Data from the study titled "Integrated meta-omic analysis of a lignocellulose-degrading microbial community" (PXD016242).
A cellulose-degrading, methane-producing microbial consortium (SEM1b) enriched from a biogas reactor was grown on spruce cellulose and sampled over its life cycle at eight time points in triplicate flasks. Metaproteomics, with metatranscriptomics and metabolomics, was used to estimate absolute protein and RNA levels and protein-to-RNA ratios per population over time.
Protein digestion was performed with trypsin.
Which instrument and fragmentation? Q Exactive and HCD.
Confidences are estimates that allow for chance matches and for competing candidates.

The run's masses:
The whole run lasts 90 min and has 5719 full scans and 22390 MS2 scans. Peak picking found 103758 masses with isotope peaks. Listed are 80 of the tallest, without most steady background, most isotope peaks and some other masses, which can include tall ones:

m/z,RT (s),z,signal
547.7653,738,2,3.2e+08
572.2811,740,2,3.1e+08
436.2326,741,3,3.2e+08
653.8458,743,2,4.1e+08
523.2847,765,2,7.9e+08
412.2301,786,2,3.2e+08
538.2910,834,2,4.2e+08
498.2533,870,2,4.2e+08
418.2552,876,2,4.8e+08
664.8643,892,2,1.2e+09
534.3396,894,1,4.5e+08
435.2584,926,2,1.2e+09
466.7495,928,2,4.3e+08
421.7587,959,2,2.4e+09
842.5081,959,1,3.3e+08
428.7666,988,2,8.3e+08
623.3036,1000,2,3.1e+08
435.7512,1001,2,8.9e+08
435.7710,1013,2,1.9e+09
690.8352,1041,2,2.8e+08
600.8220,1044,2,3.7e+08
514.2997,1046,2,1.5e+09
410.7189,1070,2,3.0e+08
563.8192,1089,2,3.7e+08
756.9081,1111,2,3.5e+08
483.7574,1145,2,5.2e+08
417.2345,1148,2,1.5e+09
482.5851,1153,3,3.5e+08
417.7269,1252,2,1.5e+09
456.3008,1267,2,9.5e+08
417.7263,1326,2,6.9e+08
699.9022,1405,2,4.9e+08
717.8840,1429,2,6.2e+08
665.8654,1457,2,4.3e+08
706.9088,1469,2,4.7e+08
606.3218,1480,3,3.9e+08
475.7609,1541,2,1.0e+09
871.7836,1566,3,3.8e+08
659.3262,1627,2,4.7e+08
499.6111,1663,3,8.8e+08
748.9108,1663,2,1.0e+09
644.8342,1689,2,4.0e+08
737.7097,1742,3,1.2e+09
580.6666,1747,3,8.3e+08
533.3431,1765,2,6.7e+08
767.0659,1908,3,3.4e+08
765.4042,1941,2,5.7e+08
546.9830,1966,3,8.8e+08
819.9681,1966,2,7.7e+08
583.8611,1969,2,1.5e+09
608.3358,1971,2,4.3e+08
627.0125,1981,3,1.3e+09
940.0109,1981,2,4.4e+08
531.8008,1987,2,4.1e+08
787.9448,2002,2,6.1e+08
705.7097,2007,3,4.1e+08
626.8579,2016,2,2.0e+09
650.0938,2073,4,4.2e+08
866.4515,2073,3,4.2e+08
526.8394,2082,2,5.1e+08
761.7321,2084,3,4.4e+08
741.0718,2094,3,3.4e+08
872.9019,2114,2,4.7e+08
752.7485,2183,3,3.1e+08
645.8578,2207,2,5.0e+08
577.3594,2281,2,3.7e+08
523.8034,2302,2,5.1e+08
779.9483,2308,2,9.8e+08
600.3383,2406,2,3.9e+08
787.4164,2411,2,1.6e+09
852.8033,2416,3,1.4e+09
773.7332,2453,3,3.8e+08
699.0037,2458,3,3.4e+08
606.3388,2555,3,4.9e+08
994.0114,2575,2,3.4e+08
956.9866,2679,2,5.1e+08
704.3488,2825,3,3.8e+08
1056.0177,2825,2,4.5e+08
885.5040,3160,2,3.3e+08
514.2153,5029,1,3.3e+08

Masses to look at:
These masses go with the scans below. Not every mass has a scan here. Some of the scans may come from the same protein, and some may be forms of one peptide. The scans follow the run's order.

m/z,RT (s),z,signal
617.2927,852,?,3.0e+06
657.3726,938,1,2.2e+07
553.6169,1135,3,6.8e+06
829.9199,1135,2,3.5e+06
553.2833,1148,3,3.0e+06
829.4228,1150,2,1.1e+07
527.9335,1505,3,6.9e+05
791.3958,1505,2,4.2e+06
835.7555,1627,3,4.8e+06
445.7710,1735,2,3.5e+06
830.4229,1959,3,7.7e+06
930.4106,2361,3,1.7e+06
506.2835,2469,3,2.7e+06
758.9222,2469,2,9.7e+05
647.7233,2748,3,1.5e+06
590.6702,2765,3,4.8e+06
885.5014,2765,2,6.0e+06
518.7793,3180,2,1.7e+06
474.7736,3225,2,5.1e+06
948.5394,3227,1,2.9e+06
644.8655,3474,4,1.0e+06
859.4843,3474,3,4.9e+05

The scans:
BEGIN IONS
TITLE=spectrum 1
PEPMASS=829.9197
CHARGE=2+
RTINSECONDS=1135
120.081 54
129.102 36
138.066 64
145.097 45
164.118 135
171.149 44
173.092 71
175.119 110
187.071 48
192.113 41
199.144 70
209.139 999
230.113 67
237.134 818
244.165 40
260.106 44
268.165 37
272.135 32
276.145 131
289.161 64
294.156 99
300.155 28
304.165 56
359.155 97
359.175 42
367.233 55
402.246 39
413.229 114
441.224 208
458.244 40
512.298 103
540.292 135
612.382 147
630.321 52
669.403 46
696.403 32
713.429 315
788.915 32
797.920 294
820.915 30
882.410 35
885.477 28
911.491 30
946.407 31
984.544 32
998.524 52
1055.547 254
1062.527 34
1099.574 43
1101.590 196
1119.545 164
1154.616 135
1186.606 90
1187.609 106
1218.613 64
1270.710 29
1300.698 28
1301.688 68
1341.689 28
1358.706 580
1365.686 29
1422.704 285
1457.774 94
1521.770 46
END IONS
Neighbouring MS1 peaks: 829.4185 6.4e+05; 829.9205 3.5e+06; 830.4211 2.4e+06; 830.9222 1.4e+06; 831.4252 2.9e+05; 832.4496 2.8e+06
Fragment ions: y(2) at 244.165, y(6) at 630.321, y(10) at 984.544, y(11) at 1099.574, y(12) at 1186.606, b(2) at 173.092, b(3) at 230.113, b(4) at 359.155, y(1)-H2O at 129.102, a(2) at 145.097, precursor-NH3++ at 820.915, y(12) M+1 at 1187.609
Proposed peptide: TAGEISDGALINASNPK isolated at M+1 (0.90)
From: 5,10-methylenetetrahydromethanopterin reductase (mer, O27784, Methanothermobacter thermautotrophicus)

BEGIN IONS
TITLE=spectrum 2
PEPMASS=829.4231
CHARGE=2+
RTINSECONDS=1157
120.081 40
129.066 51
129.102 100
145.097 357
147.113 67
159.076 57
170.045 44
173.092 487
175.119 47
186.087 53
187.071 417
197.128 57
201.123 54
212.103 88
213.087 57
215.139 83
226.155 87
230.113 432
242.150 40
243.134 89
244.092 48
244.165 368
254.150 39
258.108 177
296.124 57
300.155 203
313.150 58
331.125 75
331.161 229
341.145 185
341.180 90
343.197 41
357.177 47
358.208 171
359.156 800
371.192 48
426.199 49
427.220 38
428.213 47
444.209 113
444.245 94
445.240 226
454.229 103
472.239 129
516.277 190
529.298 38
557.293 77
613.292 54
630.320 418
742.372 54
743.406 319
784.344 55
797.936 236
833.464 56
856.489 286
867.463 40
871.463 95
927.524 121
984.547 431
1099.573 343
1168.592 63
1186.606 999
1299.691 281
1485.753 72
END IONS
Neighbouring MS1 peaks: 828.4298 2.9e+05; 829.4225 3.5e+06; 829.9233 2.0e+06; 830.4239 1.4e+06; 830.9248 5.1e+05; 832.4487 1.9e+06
Fragment ions: y(1) at 147.113, y(2) at 244.165, y(3) at 358.208, y(4) at 445.240, y(5) at 516.277, y(6) at 630.320, y(7) at 743.406, y(8) at 856.489, y(9) at 927.524, y(10) at 984.547, y(11) at 1099.573, y(12) at 1186.606, y(13) at 1299.691, y(15) at 1485.753, b(2) at 173.092, b(3) at 230.113, b(4) at 359.156, b(5) at 472.239, y(1)-H2O at 129.102, y(2)-H2O at 226.155, y(3)-NH3 at 341.180, y(4)-NH3 at 428.213, y(6)-NH3 at 613.292, y(12)-H2O at 1168.592, b(3)-H2O at 212.103, b(4)-H2O at 341.145, b(5)-H2O at 454.229, b(9)-H2O at 784.344, a(2) at 145.097, a(4) at 331.161, a(5) at 444.245, int. AG at 129.066, int. AS at 159.076, int. NA at 186.087, int. GE at 187.071, int. IS at 201.123, int. EI-CO at 215.139, int. GAL at 242.150, int. EI at 243.134, int. DGA at 244.092, int. AGE at 258.108, int. GEI at 300.155, int. SDGA at 331.125, int. DGAL at 357.177, int. AGEI at 371.192
Proposed peptide: TAGEISDGALINASNPK (0.99)
From: 5,10-methylenetetrahydromethanopterin reductase (mer, O27784, Methanothermobacter thermautotrophicus)

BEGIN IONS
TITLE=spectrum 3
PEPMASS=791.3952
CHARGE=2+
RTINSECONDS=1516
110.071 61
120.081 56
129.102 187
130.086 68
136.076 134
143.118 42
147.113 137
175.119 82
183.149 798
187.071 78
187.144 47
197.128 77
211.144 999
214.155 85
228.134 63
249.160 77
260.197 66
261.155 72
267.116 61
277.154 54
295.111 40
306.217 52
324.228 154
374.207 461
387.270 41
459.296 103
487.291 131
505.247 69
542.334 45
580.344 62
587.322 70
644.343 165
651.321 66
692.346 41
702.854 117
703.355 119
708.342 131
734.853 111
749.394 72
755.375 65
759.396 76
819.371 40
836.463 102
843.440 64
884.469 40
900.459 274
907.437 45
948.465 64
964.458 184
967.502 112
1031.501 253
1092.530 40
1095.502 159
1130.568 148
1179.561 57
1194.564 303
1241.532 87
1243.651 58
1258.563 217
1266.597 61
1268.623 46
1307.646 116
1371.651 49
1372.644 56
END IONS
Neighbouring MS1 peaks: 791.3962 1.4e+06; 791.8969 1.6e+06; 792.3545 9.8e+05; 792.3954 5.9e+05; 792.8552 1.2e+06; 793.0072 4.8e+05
Fragment ions: y(1) at 147.113, y(2) at 260.197, y(5) at 651.321, y(6) at 708.342, y(8) at 907.437, y(9) at 964.458, y(10) at 1095.502, y(11) at 1258.563, y(12) at 1371.651, y(13)++ at 734.853, b(2) at 211.144, b(3) at 324.228, b(4) at 487.291, y(1)-H2O at 129.102, y(1)-NH3 at 130.086, y(5)-CH4SO at 587.322, y(6)-CH4SO at 644.343, y(7)-NH3 at 819.371, y(8)-CH4SO at 843.440, y(9)-CH4SO at 900.459, y(10)-CH4SO at 1031.501, y(11)-CH4SO at 1194.564, y(11)-NH3 at 1241.532, y(12)-CH4SO at 1307.646, y(13)-CH4SO++ at 702.854, b(3)-H2O at 306.217, a(2) at 183.149, a(4) at 459.296, precursor-CH4SO++ at 759.396, int. IY-CO at 249.160, int. YM-CO at 267.116, int. IY at 277.154, int. YM at 295.111, int. PIY at 374.207, int. PIYM at 505.247, immonium Y at 136.076, y(13)-CH4SO++ M+1 at 703.355, y(12) M+1 at 1372.644
Proposed peptide: IPIYMGAQGPM[+15.9949]M[+15.9949]LK (0.99)
From: 5,10-methylenetetrahydromethanopterin reductase (mer, O27784, Methanothermobacter thermautotrophicus)

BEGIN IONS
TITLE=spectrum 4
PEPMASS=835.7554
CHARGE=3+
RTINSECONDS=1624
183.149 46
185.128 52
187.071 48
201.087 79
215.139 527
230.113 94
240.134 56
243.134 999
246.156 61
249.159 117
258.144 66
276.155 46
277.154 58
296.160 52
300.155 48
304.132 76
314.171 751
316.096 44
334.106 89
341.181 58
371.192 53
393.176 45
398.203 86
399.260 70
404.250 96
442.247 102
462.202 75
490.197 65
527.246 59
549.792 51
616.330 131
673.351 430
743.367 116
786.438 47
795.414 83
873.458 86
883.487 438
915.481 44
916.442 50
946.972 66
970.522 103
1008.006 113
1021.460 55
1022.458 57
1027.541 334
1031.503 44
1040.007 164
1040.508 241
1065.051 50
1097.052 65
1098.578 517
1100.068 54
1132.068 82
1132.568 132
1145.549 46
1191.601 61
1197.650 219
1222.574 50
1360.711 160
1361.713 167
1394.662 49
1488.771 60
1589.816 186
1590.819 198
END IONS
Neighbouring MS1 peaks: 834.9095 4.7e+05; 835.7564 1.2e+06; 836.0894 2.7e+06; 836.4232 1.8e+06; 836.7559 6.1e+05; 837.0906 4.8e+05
Fragment ions: y(2) at 276.155, y(3) at 404.250, y(5) at 616.330, y(6) at 673.351, y(7) at 786.438, y(8) at 883.487, y(8)++ at 442.247, y(9) at 970.522, y(10) at 1027.541, y(11) at 1098.578, y(11)++ at 549.792, y(12) at 1197.650, y(13) at 1360.711, y(14) at 1488.771, y(15) at 1589.816, y(15)++ at 795.414, y(17)++ at 873.458, y(18)++ at 946.972, y(20)++ at 1040.007, y(22)++ at 1132.068, b(2) at 243.134, b(3) at 314.171, b(9) at 916.442, b(11) at 1145.549, y(2)-H2O at 258.144, y(5)-NH3++ at 300.155, y(20)-CH4SO++ at 1008.006, y(22)-CH4SO++ at 1100.068, b(3)-H2O at 296.160, a(2) at 215.139, int. AL at 185.128, int. GE at 187.071, int. EA at 201.087, int. TQ at 230.113, int. M[+15.9949]GV at 304.132, int. GEM[+15.9949]-H2O at 316.096, int. GEM[+15.9949] at 334.106, int. PDK at 341.181, int. EALG at 371.192, int. TQY at 393.176, int. GPDK at 398.203, y(20)++ M+1 at 1040.508, y(22)++ M+1 at 1132.568, y(13) M+1 at 1361.713, y(15) M+1 at 1590.819
Proposed peptide: IEALGEM[+15.9949]GVTQYVAGSPIGPDKEK (0.99)
From: 5,10-methylenetetrahydromethanopterin reductase (mer, O27784, Methanothermobacter thermautotrophicus)

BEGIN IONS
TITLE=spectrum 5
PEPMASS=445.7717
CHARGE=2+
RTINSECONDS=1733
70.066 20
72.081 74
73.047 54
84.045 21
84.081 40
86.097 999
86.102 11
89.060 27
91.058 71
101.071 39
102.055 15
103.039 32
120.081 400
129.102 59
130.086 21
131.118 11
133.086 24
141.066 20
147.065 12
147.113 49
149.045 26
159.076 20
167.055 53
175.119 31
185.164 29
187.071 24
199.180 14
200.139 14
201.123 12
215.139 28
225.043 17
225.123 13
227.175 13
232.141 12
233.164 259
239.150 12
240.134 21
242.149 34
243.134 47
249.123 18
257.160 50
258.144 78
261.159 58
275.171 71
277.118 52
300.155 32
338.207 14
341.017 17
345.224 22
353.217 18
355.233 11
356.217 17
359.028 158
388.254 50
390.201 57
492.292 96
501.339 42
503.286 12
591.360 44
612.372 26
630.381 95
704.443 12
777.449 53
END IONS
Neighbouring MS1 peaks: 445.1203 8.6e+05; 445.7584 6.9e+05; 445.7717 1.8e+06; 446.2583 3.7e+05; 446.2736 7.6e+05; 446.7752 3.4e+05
Fragment ions: y(1) at 147.113, y(2) at 275.171, y(3) at 388.254, y(4) at 501.339, y(5) at 630.381, y(6) at 777.449, b(2) at 261.159, b(3) at 390.201, b(4) at 503.286, y(1)-H2O at 129.102, y(1)-NH3 at 130.086, y(2)-H2O at 257.160, y(2)-NH3 at 258.144, y(5)-H2O at 612.372, a(2) at 233.164, int. LL-CO at 199.180, int. EL-CO at 215.139, int. EL-H2O at 225.123, int. LL at 227.175, int. LQ at 242.149, int. EL at 243.134, int. FE-CO at 249.123, int. FE at 277.118, int. ELL-H2O at 338.207, int. LLQ at 355.233, int. ELL at 356.217, immonium E-H2O at 84.045, immonium K-NH3 at 84.081, immonium L/I at 86.097, immonium Q at 101.071, immonium E at 102.055, immonium F at 120.081
Proposed peptide: LFELLQK (0.98)
From: Twitching motility protein PilT (pilT, B5Y8M1, Coprothermobacter proteolyticus)

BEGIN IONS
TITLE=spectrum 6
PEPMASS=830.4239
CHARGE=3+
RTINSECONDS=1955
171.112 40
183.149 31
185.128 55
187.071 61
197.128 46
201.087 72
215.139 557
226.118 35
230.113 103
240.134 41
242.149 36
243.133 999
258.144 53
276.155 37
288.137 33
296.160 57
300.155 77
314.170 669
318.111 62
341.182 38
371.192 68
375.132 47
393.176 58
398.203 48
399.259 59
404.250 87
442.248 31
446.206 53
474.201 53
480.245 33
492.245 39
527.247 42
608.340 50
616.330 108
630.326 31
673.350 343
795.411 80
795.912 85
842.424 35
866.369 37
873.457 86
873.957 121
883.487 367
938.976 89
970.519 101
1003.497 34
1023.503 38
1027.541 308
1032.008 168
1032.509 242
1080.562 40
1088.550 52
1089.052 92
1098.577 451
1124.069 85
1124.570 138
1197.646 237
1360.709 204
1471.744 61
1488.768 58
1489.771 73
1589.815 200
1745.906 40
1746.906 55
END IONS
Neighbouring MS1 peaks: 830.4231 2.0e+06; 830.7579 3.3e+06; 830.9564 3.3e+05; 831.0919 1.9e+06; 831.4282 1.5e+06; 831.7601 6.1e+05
Compared with scan 4, the neutral mass is about 15.99 Da lighter. The peaks in common include scan 4's y(10), y(11), y(12), y(13), y(14), y(15), y(15)++ and y(17)++. Moved by the same mass, divided by the ion's charge: scan 4's y(18)++ to 938.976, y(20)++ to 1032.008, y(22)++ to 1124.069.
Fragment ions: y(2) at 276.155, y(3) at 404.250, y(5) at 616.330, y(6) at 673.350, y(8) at 883.487, y(8)++ at 442.248, y(9) at 970.519, y(10) at 1027.541, y(11) at 1098.577, y(12) at 1197.646, y(13) at 1360.709, y(14) at 1488.768, y(15) at 1589.815, y(15)++ at 795.411, y(17) at 1745.906, y(17)++ at 873.457, y(18)++ at 938.976, y(19)++ at 1003.497, y(20)++ at 1032.008, y(21)++ at 1088.550, y(22)++ at 1124.069, b(2) at 243.133, b(3) at 314.170, y(2)-H2O at 258.144, y(5)-NH3++ at 300.155, y(11)-H2O at 1080.562, y(14)-NH3 at 1471.744, y(20)-NH3++ at 1023.503, b(3)-H2O at 296.160, a(2) at 215.139, int. LG at 171.112, int. AL at 185.128, int. GE at 187.071, int. EA at 201.087, int. TQ at 230.113, int. ALG at 242.149, int. MGV at 288.137, int. GEM at 318.111, int. PDK at 341.182, int. EALG at 371.192, int. GEMG at 375.132, int. TQY at 393.176, int. GPDK at 398.203, int. PIGPD at 480.245, int. VTQY at 492.245, int. PIGPDK at 608.340, y(15)++ M+1 at 795.912, y(17)++ M+1 at 873.957, y(20)++ M+1 at 1032.509, y(21)++ M+1 at 1089.052, y(22)++ M+1 at 1124.570, y(14) M+1 at 1489.771, y(17) M+1 at 1746.906
Proposed peptide: IEALGEMGVTQYVAGSPIGPDKEK (0.99)
From: 5,10-methylenetetrahydromethanopterin reductase (mer, O27784, Methanothermobacter thermautotrophicus)

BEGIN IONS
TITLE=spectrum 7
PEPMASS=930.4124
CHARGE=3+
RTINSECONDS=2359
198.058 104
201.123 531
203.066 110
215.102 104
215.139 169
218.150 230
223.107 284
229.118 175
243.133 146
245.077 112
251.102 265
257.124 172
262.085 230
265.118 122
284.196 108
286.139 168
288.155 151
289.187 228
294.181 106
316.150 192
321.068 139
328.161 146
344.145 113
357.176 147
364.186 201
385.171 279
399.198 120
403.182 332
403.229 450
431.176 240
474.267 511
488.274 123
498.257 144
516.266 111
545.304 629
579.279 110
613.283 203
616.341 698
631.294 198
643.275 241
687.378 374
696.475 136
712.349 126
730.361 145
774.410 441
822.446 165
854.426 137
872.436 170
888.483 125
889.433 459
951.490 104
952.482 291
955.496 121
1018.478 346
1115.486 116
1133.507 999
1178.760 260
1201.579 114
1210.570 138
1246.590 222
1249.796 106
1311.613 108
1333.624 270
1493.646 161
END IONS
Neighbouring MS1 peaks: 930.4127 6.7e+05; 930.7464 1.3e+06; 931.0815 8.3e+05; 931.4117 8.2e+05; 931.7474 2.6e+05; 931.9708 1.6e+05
Fragment ions: y(2) at 218.150, y(3) at 289.187, y(4) at 403.229, y(5) at 474.267, y(6) at 545.304, y(7) at 616.341, y(8) at 687.378, y(9) at 774.410, y(10) at 889.433, y(11) at 1018.478, y(12) at 1133.507, y(13) at 1246.590, y(14) at 1333.624, y(15) at 1493.646, b(2) at 201.123, b(3) at 288.155, b(4) at 403.182, b(5) at 516.266, b(6) at 631.294, b(7) at 730.361, b(9) at 872.436, y(12)-H2O at 1115.486, b(4)-H2O at 385.171, b(5)-H2O at 498.257, b(6)-H2O at 613.283, b(7)-H2O at 712.349, b(9)-H2O at 854.426, a(5) at 488.274, int. SD at 203.066, int. DV at 215.102, int. DI at 229.118, int. DE at 245.077, int. AAN at 257.124, int. TC[+57.0215] at 262.085, int. YT at 265.118, int. DVA at 286.139, int. LSD at 316.150, int. C[+57.0215]C[+57.0215] at 321.068, int. AAAN at 328.161, int. DID at 344.145, int. DVAA at 357.176, int. SDID at 431.176
Proposed peptide: SLSDIDVAAYTC[+57.0215]C[+57.0215]SIDEDSAAAANAAK (0.99)
From: 5,10-methylenetetrahydromethanopterin reductase (mer, O27784, Methanothermobacter thermautotrophicus)

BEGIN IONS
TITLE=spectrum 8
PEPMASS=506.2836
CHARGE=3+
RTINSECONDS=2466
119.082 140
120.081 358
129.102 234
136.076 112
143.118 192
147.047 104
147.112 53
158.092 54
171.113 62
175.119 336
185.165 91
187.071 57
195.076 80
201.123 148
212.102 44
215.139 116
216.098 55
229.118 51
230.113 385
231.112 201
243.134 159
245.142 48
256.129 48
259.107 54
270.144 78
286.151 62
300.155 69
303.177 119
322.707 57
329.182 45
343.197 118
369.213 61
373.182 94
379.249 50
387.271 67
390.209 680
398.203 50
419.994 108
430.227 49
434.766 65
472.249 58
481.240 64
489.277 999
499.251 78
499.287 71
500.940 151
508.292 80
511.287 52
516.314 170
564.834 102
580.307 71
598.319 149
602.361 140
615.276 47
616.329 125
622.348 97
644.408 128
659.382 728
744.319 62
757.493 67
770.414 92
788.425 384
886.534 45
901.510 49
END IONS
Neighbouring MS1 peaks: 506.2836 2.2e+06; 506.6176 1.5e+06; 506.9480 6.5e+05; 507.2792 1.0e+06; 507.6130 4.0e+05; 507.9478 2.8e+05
Fragment ions: y(1) at 175.119, y(2) at 303.177, y(3) at 390.209, y(4) at 489.277, y(4)++ at 245.142, y(5) at 602.361, y(6) at 659.382, y(7) at 788.425, y(8) at 901.510, b(2) at 230.113, b(3) at 343.197, b(4) at 430.227, b(6) at 616.329, y(1)-NH3 at 158.092, y(2)-NH3 at 286.151, y(3)-NH3 at 373.182, y(4)-NH3 at 472.249, y(7)-H2O at 770.414, b(2)-H2O at 212.102, b(5)-H2O at 499.251, b(6)-H2O at 598.319, int. GI-CO at 143.118, int. GI at 171.113, int. EG at 187.071, int. LS at 201.123, int. LE-CO at 215.139, int. SQ at 216.098, int. LE at 243.134, int. LEG at 300.155, int. QLS at 329.182
Proposed peptide: TQLSSVLEGIVSQR (0.99)
From: Twitching motility protein PilT (pilT, B5Y8M1, Coprothermobacter proteolyticus)
Likely co-fragmented peptide: QFDLEELKEVLR, charge 3, m/z 506.94; its peaks: y(3) at 387.271, y(4) at 516.314, y(5) at 644.408, y(6) at 757.493, y(7) at 886.534

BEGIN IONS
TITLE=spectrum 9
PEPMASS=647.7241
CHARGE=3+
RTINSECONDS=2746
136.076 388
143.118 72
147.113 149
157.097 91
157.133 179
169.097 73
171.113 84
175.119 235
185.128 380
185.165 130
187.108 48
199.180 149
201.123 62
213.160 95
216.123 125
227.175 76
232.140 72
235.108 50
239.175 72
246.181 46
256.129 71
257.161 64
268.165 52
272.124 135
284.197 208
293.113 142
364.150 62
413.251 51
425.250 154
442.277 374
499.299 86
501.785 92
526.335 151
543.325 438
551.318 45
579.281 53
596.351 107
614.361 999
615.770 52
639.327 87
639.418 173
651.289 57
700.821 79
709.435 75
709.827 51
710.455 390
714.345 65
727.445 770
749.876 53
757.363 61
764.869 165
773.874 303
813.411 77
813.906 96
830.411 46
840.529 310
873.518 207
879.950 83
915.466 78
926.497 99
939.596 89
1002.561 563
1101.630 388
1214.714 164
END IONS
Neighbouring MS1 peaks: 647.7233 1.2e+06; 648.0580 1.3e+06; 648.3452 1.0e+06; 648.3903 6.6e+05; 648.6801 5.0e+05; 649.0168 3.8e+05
Fragment ions: y(1) at 175.119, y(4) at 442.277, y(5) at 543.325, y(6) at 614.361, y(7) at 727.445, y(8) at 840.529, y(9) at 939.596, b(5) at 413.251, b(6) at 526.335, b(7) at 639.418, b(8) at 710.455, b(9) at 873.518, b(10) at 1002.561, b(10)++ at 501.785, b(11) at 1101.630, b(11)++ at 551.318, b(12) at 1214.714, y(2)-NH3 at 257.161, y(4)-NH3 at 425.250, y(6)-H2O at 596.351, y(7)-H2O at 709.435, b(2)-NH3 at 169.097, int. GL-CO at 143.118, int. LA-CO at 157.133, int. GL at 171.113, int. LA at 185.128, int. VL-CO at 185.165, int. LI-CO at 199.180, int. VL at 213.160, int. LI at 227.175, int. AY at 235.108, int. PAV at 268.165, int. GLI at 284.197, int. YE at 293.113, int. AYE at 364.150, immonium Y at 136.076
Proposed peptide: KGGGLILAYEVLIATPAVR (0.99)
From: Twitching motility protein PilT (pilT, B5Y8M1, Coprothermobacter proteolyticus)

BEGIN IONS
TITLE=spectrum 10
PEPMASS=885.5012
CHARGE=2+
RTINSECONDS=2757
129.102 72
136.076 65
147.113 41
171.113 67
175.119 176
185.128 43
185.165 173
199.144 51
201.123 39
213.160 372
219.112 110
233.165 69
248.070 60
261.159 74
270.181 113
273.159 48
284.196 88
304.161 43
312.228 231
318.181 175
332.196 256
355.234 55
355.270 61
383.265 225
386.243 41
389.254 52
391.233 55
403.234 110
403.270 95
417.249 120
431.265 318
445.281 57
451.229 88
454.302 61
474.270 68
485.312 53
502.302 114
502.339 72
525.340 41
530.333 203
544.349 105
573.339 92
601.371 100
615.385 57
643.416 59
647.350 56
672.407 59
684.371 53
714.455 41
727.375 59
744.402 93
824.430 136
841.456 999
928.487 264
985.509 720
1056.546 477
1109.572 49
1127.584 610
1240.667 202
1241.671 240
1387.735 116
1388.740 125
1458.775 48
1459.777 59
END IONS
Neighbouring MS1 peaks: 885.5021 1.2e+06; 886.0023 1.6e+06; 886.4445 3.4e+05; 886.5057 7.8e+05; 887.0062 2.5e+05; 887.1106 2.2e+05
Fragment ions: y(1) at 175.119, y(2) at 304.161, y(3) at 451.229, y(5) at 647.350, y(6) at 744.402, y(7) at 841.456, y(8) at 928.487, y(9) at 985.509, y(10) at 1056.546, y(11) at 1127.584, y(12) at 1240.667, y(13) at 1387.735, y(14) at 1458.775, b(2) at 213.160, b(3) at 312.228, b(4) at 383.265, b(5) at 530.333, b(6) at 643.416, b(7) at 714.455, y(6)-NH3 at 727.375, y(7)-NH3 at 824.430, y(11)-H2O at 1109.572, a(2) at 185.165, a(4) at 355.270, a(5) at 502.339, int. VA at 171.113, int. IA at 185.128, int. VV at 199.144, int. AF at 219.112, int. FI-CO at 233.165, int. FI at 261.159, int. VVA at 270.181, int. VAF at 318.181, int. AFI at 332.196, int. PPPV at 391.233, int. AFIA at 403.234, int. VVAF at 417.249, int. VAFI at 431.265, y(12) M+1 at 1241.671, y(13) M+1 at 1388.740, y(14) M+1 at 1459.777
Proposed peptide: IVVAFIAAGSPPPVFER (0.99)
From: 5,10-methylenetetrahydromethanopterin reductase (mer, O27784, Methanothermobacter thermautotrophicus)

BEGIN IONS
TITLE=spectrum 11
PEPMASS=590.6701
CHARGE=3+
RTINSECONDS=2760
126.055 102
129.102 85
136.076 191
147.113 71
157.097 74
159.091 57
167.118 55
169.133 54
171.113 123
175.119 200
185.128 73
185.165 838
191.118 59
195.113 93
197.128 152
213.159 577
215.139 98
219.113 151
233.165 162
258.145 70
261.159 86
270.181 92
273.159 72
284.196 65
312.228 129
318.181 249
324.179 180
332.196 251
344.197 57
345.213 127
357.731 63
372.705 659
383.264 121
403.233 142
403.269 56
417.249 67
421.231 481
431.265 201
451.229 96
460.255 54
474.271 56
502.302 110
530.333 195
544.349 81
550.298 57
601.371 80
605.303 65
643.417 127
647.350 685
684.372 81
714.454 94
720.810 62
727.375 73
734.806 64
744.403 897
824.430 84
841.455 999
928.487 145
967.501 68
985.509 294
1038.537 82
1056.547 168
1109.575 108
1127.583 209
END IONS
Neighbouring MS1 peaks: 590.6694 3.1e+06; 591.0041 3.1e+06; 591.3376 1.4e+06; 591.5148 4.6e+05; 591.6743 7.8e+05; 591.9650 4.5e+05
Same neutral mass as scan 10, in a different charge state and at about the same time. The peaks in common include scan 10's y(3), y(5), y(6), y(7), y(8), y(9), y(10) and y(11).
Fragment ions: y(1) at 175.119, y(3) at 451.229, y(4) at 550.298, y(5) at 647.350, y(5)++ at 324.179, y(6) at 744.403, y(6)++ at 372.705, y(7) at 841.455, y(7)++ at 421.231, y(8) at 928.487, y(9) at 985.509, y(10) at 1056.547, y(11) at 1127.583, b(2) at 213.159, b(3) at 312.228, b(4) at 383.264, b(5) at 530.333, b(6) at 643.417, b(7) at 714.454, y(6)-NH3 at 727.375, y(7)-NH3 at 824.430, y(9)-H2O at 967.501, y(10)-H2O at 1038.537, y(11)-H2O at 1109.575, a(2) at 185.165, int. PP-CO at 167.118, int. PV-CO at 169.133, int. VA at 171.113, int. IA at 185.128, int. AF-CO at 191.118, int. PP at 195.113, int. PV at 197.128, int. AF at 219.113, int. FI-CO at 233.165, int. FI at 261.159, int. VVA at 270.181, int. VAF at 318.181, int. AFI at 332.196, int. PVF at 344.197, int. AFIA at 403.233, int. VVAF at 417.249, int. VAFI at 431.265
Proposed peptide: IVVAFIAAGSPPPVFER (0.99)
From: 5,10-methylenetetrahydromethanopterin reductase (mer, O27784, Methanothermobacter thermautotrophicus)

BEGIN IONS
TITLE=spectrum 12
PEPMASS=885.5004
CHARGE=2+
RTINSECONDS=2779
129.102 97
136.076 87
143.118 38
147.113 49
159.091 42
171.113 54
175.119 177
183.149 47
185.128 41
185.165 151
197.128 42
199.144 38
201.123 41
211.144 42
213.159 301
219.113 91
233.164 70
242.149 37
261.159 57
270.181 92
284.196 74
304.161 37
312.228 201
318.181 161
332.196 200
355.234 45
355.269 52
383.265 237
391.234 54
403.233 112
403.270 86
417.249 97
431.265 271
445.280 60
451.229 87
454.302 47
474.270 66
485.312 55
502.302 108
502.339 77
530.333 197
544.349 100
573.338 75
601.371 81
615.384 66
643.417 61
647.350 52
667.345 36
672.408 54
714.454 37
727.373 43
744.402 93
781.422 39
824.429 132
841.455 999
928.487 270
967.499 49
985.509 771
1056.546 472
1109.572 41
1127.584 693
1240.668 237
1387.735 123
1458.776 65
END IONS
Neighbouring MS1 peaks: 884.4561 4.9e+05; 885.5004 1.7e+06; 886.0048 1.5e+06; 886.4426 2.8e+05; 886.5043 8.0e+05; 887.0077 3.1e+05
The same precursor as scan 10 and at about the same time. The peaks in common include that scan's y(7), y(8), y(9), y(10), y(11), y(12), y(13) and y(14).
Fragment ions: y(1) at 175.119, y(2) at 304.161, y(3) at 451.229, y(5) at 647.350, y(6) at 744.402, y(7) at 841.455, y(8) at 928.487, y(9) at 985.509, y(10) at 1056.546, y(11) at 1127.584, y(12) at 1240.668, y(13) at 1387.735, y(14) at 1458.776, b(2) at 213.159, b(3) at 312.228, b(4) at 383.265, b(5) at 530.333, b(6) at 643.417, b(7) at 714.454, y(6)-NH3 at 727.373, y(7)-NH3 at 824.429, y(9)-H2O at 967.499, y(11)-H2O at 1109.572, a(2) at 185.165, a(4) at 355.269, a(5) at 502.339, int. VA-CO at 143.118, int. VA at 171.113, int. IA at 185.128, int. PV at 197.128, int. VV at 199.144, int. AF at 219.113, int. FI-CO at 233.164, int. FI at 261.159, int. VVA at 270.181, int. VAF at 318.181, int. AFI at 332.196, int. PPPV at 391.234, int. AFIA at 403.233, int. VVAF at 417.249, int. VAFI at 431.265, int. PPPVFE at 667.345
Proposed peptide: IVVAFIAAGSPPPVFER (0.99)
From: 5,10-methylenetetrahydromethanopterin reductase (mer, O27784, Methanothermobacter thermautotrophicus)

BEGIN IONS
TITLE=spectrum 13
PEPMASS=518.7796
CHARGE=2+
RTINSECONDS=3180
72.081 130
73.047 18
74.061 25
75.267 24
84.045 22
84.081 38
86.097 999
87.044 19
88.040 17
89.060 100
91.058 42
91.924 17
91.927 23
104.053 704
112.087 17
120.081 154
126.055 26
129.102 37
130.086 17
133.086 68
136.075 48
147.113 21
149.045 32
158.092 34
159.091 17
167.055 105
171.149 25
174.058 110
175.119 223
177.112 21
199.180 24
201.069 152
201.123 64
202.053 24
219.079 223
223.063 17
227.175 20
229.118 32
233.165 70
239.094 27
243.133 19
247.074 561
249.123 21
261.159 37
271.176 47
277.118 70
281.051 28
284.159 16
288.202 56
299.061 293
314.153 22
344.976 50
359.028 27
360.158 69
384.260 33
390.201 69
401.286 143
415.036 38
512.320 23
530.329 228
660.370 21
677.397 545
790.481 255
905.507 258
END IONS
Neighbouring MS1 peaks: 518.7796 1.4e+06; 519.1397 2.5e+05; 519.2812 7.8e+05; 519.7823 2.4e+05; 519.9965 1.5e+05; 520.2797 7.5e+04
Fragment ions: y(1) at 175.119, y(2) at 288.202, y(3) at 401.286, y(4) at 530.329, y(5) at 677.397, y(6) at 790.481, y(7) at 905.507, b(2) at 247.074, b(3) at 360.158, y(1)-NH3 at 158.092, y(2)-NH3 at 271.176, y(3)-NH3 at 384.260, y(4)-H2O at 512.320, y(5)-NH3 at 660.370, a(2) at 219.079, int. LL-CO at 199.180, int. DI-CO at 201.123, int. LL at 227.175, int. DI at 229.118, int. IF-CO at 233.165, int. EL at 243.133, int. FE-CO at 249.123, int. IF at 261.159, int. FE at 277.118, int. IFE at 390.201, immonium E-H2O at 84.045, immonium L/I at 86.097, immonium D at 88.040, immonium M at 104.053, immonium R-NH3 at 112.087, immonium F at 120.081
Proposed peptide: MDIFELLR (0.99)
From: Twitching motility protein PilT (pilT, B5Y8M1, Coprothermobacter proteolyticus)

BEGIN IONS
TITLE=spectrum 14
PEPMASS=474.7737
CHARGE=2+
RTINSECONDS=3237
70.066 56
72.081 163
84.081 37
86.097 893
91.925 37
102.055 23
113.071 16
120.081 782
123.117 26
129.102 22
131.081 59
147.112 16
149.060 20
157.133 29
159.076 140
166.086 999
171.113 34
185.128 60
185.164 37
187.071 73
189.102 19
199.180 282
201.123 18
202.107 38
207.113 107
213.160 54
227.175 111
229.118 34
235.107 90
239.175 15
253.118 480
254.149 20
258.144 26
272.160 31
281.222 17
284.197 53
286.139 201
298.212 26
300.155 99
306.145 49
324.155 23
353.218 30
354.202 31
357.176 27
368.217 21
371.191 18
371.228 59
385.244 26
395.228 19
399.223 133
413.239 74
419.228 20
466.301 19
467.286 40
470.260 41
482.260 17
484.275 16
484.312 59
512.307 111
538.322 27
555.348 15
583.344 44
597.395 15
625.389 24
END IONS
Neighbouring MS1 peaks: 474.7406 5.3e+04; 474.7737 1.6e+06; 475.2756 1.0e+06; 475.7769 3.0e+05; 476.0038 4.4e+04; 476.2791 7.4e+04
Fragment ions: y(1) at 166.086, y(2) at 253.118, y(3) at 324.155, b(2) at 227.175, b(3) at 284.197, b(4) at 413.239, b(5) at 512.307, b(6) at 625.389, y(2)-H2O at 235.107, y(3)-H2O at 306.145, y(4)-H2O at 419.228, b(4)-H2O at 395.228, a(2) at 199.180, a(4) at 385.244, a(5) at 484.312, a(6) at 597.395, int. AS-CO at 131.081, int. IA-CO at 157.133, int. AS at 159.076, int. LG at 171.113, int. IA at 185.128, int. VI-CO at 185.164, int. GE at 187.071, int. EV-CO at 201.123, int. VI at 213.160, int. EV at 229.118, int. IAS-H2O at 254.149, int. IAS at 272.160, int. GEV at 286.139, int. LGE at 300.155, int. VIAS at 371.228, int. LGEV at 399.223, immonium V at 72.081, immonium L/I at 86.097, immonium E at 102.055, immonium F at 120.081
Proposed peptide: LLGEVIASF (0.99)
From: 5,10-methylenetetrahydromethanopterin reductase (mer, O27784, Methanothermobacter thermautotrophicus)

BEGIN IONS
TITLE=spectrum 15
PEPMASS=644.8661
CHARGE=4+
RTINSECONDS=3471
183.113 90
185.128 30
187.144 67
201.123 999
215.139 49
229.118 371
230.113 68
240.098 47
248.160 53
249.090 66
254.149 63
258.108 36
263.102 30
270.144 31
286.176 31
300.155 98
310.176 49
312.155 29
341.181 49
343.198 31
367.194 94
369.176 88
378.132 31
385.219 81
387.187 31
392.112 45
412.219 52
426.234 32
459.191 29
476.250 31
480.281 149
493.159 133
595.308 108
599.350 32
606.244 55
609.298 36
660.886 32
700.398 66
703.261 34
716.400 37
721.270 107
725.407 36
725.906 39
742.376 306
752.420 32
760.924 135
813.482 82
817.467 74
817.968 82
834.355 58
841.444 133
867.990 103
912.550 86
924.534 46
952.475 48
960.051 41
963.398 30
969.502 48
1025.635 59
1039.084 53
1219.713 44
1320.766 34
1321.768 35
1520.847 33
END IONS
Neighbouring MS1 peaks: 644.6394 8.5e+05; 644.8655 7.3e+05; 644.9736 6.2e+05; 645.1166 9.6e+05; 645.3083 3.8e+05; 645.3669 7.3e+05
Fragment ions: y(2) at 248.160, y(3) at 385.219, y(5) at 599.350, y(6) at 700.398, y(7) at 813.482, y(8) at 912.550, y(9) at 1025.635, y(11) at 1219.713, y(12) at 1320.766, y(12)++ at 660.886, y(13)++ at 725.407, y(14) at 1520.847, y(14)++ at 760.924, y(15)++ at 817.467, y(16)++ at 867.990, y(17)++ at 924.534, y(18)++ at 960.051, y(20)++ at 1039.084, b(2) at 229.118, b(3) at 300.155, b(4) at 387.187, y(13)-H2O++ at 716.400, b(4)-H2O at 369.176, a(2) at 201.123, int. LA at 185.128, int. LT-CO at 187.144, int. LT at 215.139, int. SAA at 230.113, int. ALT at 286.176, int. ISAA at 343.198, y(13)++ M+1 at 725.906, y(15)++ M+1 at 817.968, y(12) M+1 at 1321.768
Proposed peptide: DLASISAALTLAETGHLVLTTLHTK (0.99)
From: Twitching motility protein PilT (pilT, B5Y8M1, Coprothermobacter proteolyticus)

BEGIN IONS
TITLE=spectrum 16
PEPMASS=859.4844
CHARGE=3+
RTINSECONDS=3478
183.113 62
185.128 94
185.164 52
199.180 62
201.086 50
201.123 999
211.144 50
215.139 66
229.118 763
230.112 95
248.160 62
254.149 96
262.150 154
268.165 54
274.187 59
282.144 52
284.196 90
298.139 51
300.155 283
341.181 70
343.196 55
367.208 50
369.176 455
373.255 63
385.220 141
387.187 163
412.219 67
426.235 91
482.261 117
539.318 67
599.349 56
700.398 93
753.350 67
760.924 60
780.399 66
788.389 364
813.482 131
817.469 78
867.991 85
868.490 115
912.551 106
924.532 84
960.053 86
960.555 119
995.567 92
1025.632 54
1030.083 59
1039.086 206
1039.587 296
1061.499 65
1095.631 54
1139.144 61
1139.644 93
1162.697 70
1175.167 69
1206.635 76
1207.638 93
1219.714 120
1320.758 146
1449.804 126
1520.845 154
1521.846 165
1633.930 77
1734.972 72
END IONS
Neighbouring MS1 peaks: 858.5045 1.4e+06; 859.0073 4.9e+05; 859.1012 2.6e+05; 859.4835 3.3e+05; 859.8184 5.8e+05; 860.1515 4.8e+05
The same neutral mass as scan 15, in a different charge state and at about the same time. Shared peaks include that scan's y(12), y(14), y(14)++, y(15)++, y(16)++, y(17)++, y(18)++ and y(20)++.
Fragment ions: y(2) at 248.160, y(3) at 385.220, y(5) at 599.349, y(6) at 700.398, y(7) at 813.482, y(8) at 912.551, y(9) at 1025.632, y(10) at 1162.697, y(11) at 1219.714, y(12) at 1320.758, y(13) at 1449.804, y(14) at 1520.845, y(14)++ at 760.924, y(15) at 1633.930, y(15)++ at 817.469, y(16) at 1734.972, y(16)++ at 867.991, y(17)++ at 924.532, y(18)++ at 960.053, y(19)++ at 995.567, y(20)++ at 1039.086, y(21)++ at 1095.631, y(22)++ at 1139.144, b(2) at 229.118, b(3) at 300.155, b(4) at 387.187, y(3)-H2O at 367.208, y(20)-H2O++ at 1030.083, b(3)-H2O at 282.144, b(4)-H2O at 369.176, b(5)-H2O at 482.261, a(2) at 201.123, int. LA at 185.128, int. AE at 201.086, int. LT at 215.139, int. SAA at 230.112, int. ISAA at 343.196, y(16)++ M+1 at 868.490, y(18)++ M+1 at 960.555, y(20)++ M+1 at 1039.587, y(22)++ M+1 at 1139.644, y(14) M+1 at 1521.846
Proposed peptide: DLASISAALTLAETGHLVLTTLHTK (0.99)
From: Twitching motility protein PilT (pilT, B5Y8M1, Coprothermobacter proteolyticus)

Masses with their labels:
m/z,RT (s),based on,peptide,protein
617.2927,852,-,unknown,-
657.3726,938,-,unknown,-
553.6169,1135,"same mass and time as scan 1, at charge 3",TAGEISDGALINASNPK isolated at M+1,mer
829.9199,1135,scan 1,TAGEISDGALINASNPK isolated at M+1,mer
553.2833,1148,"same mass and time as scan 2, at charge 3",TAGEISDGALINASNPK,mer
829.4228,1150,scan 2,TAGEISDGALINASNPK,mer
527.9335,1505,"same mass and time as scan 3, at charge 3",IPIYMGAQGPM[+15.9949]M[+15.9949]LK,mer
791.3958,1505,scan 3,IPIYMGAQGPM[+15.9949]M[+15.9949]LK,mer
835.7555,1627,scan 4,IEALGEM[+15.9949]GVTQYVAGSPIGPDKEK,mer
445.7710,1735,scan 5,LFELLQK,pilT
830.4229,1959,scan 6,IEALGEMGVTQYVAGSPIGPDKEK,mer
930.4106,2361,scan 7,SLSDIDVAAYTC[+57.0215]C[+57.0215]SIDEDSAAAANAAK,mer
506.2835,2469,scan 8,TQLSSVLEGIVSQR,pilT
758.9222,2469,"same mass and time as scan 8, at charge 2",TQLSSVLEGIVSQR,pilT
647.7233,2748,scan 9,KGGGLILAYEVLIATPAVR,pilT
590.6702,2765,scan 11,IVVAFIAAGSPPPVFER,mer
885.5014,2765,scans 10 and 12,IVVAFIAAGSPPPVFER,mer
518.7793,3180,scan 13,MDIFELLR,pilT
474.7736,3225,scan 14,LLGEVIASF,mer
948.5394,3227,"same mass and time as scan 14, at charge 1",LLGEVIASF,mer
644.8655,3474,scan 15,DLASISAALTLAETGHLVLTTLHTK,pilT
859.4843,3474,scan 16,DLASISAALTLAETGHLVLTTLHTK,pilT

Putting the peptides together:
- Scans 1, 2, 3, 4, 6, 7, 10, 11, 12 and 14: 6 peptides of 5,10-methylenetetrahydromethanopterin reductase (mer, O27784, Methanothermobacter thermautotrophicus). These scans cover residues 146-176, 195-238, 286-309 and 313-321 of its 321 residues.
- Scans 5, 8, 9, 13, 15 and 16: 5 peptides of Twitching motility protein PilT (pilT, B5Y8M1, Coprothermobacter proteolyticus). These scans cover residues 1-8, 207-231, 254-267, 272-290 and 320-326 of its 353 residues.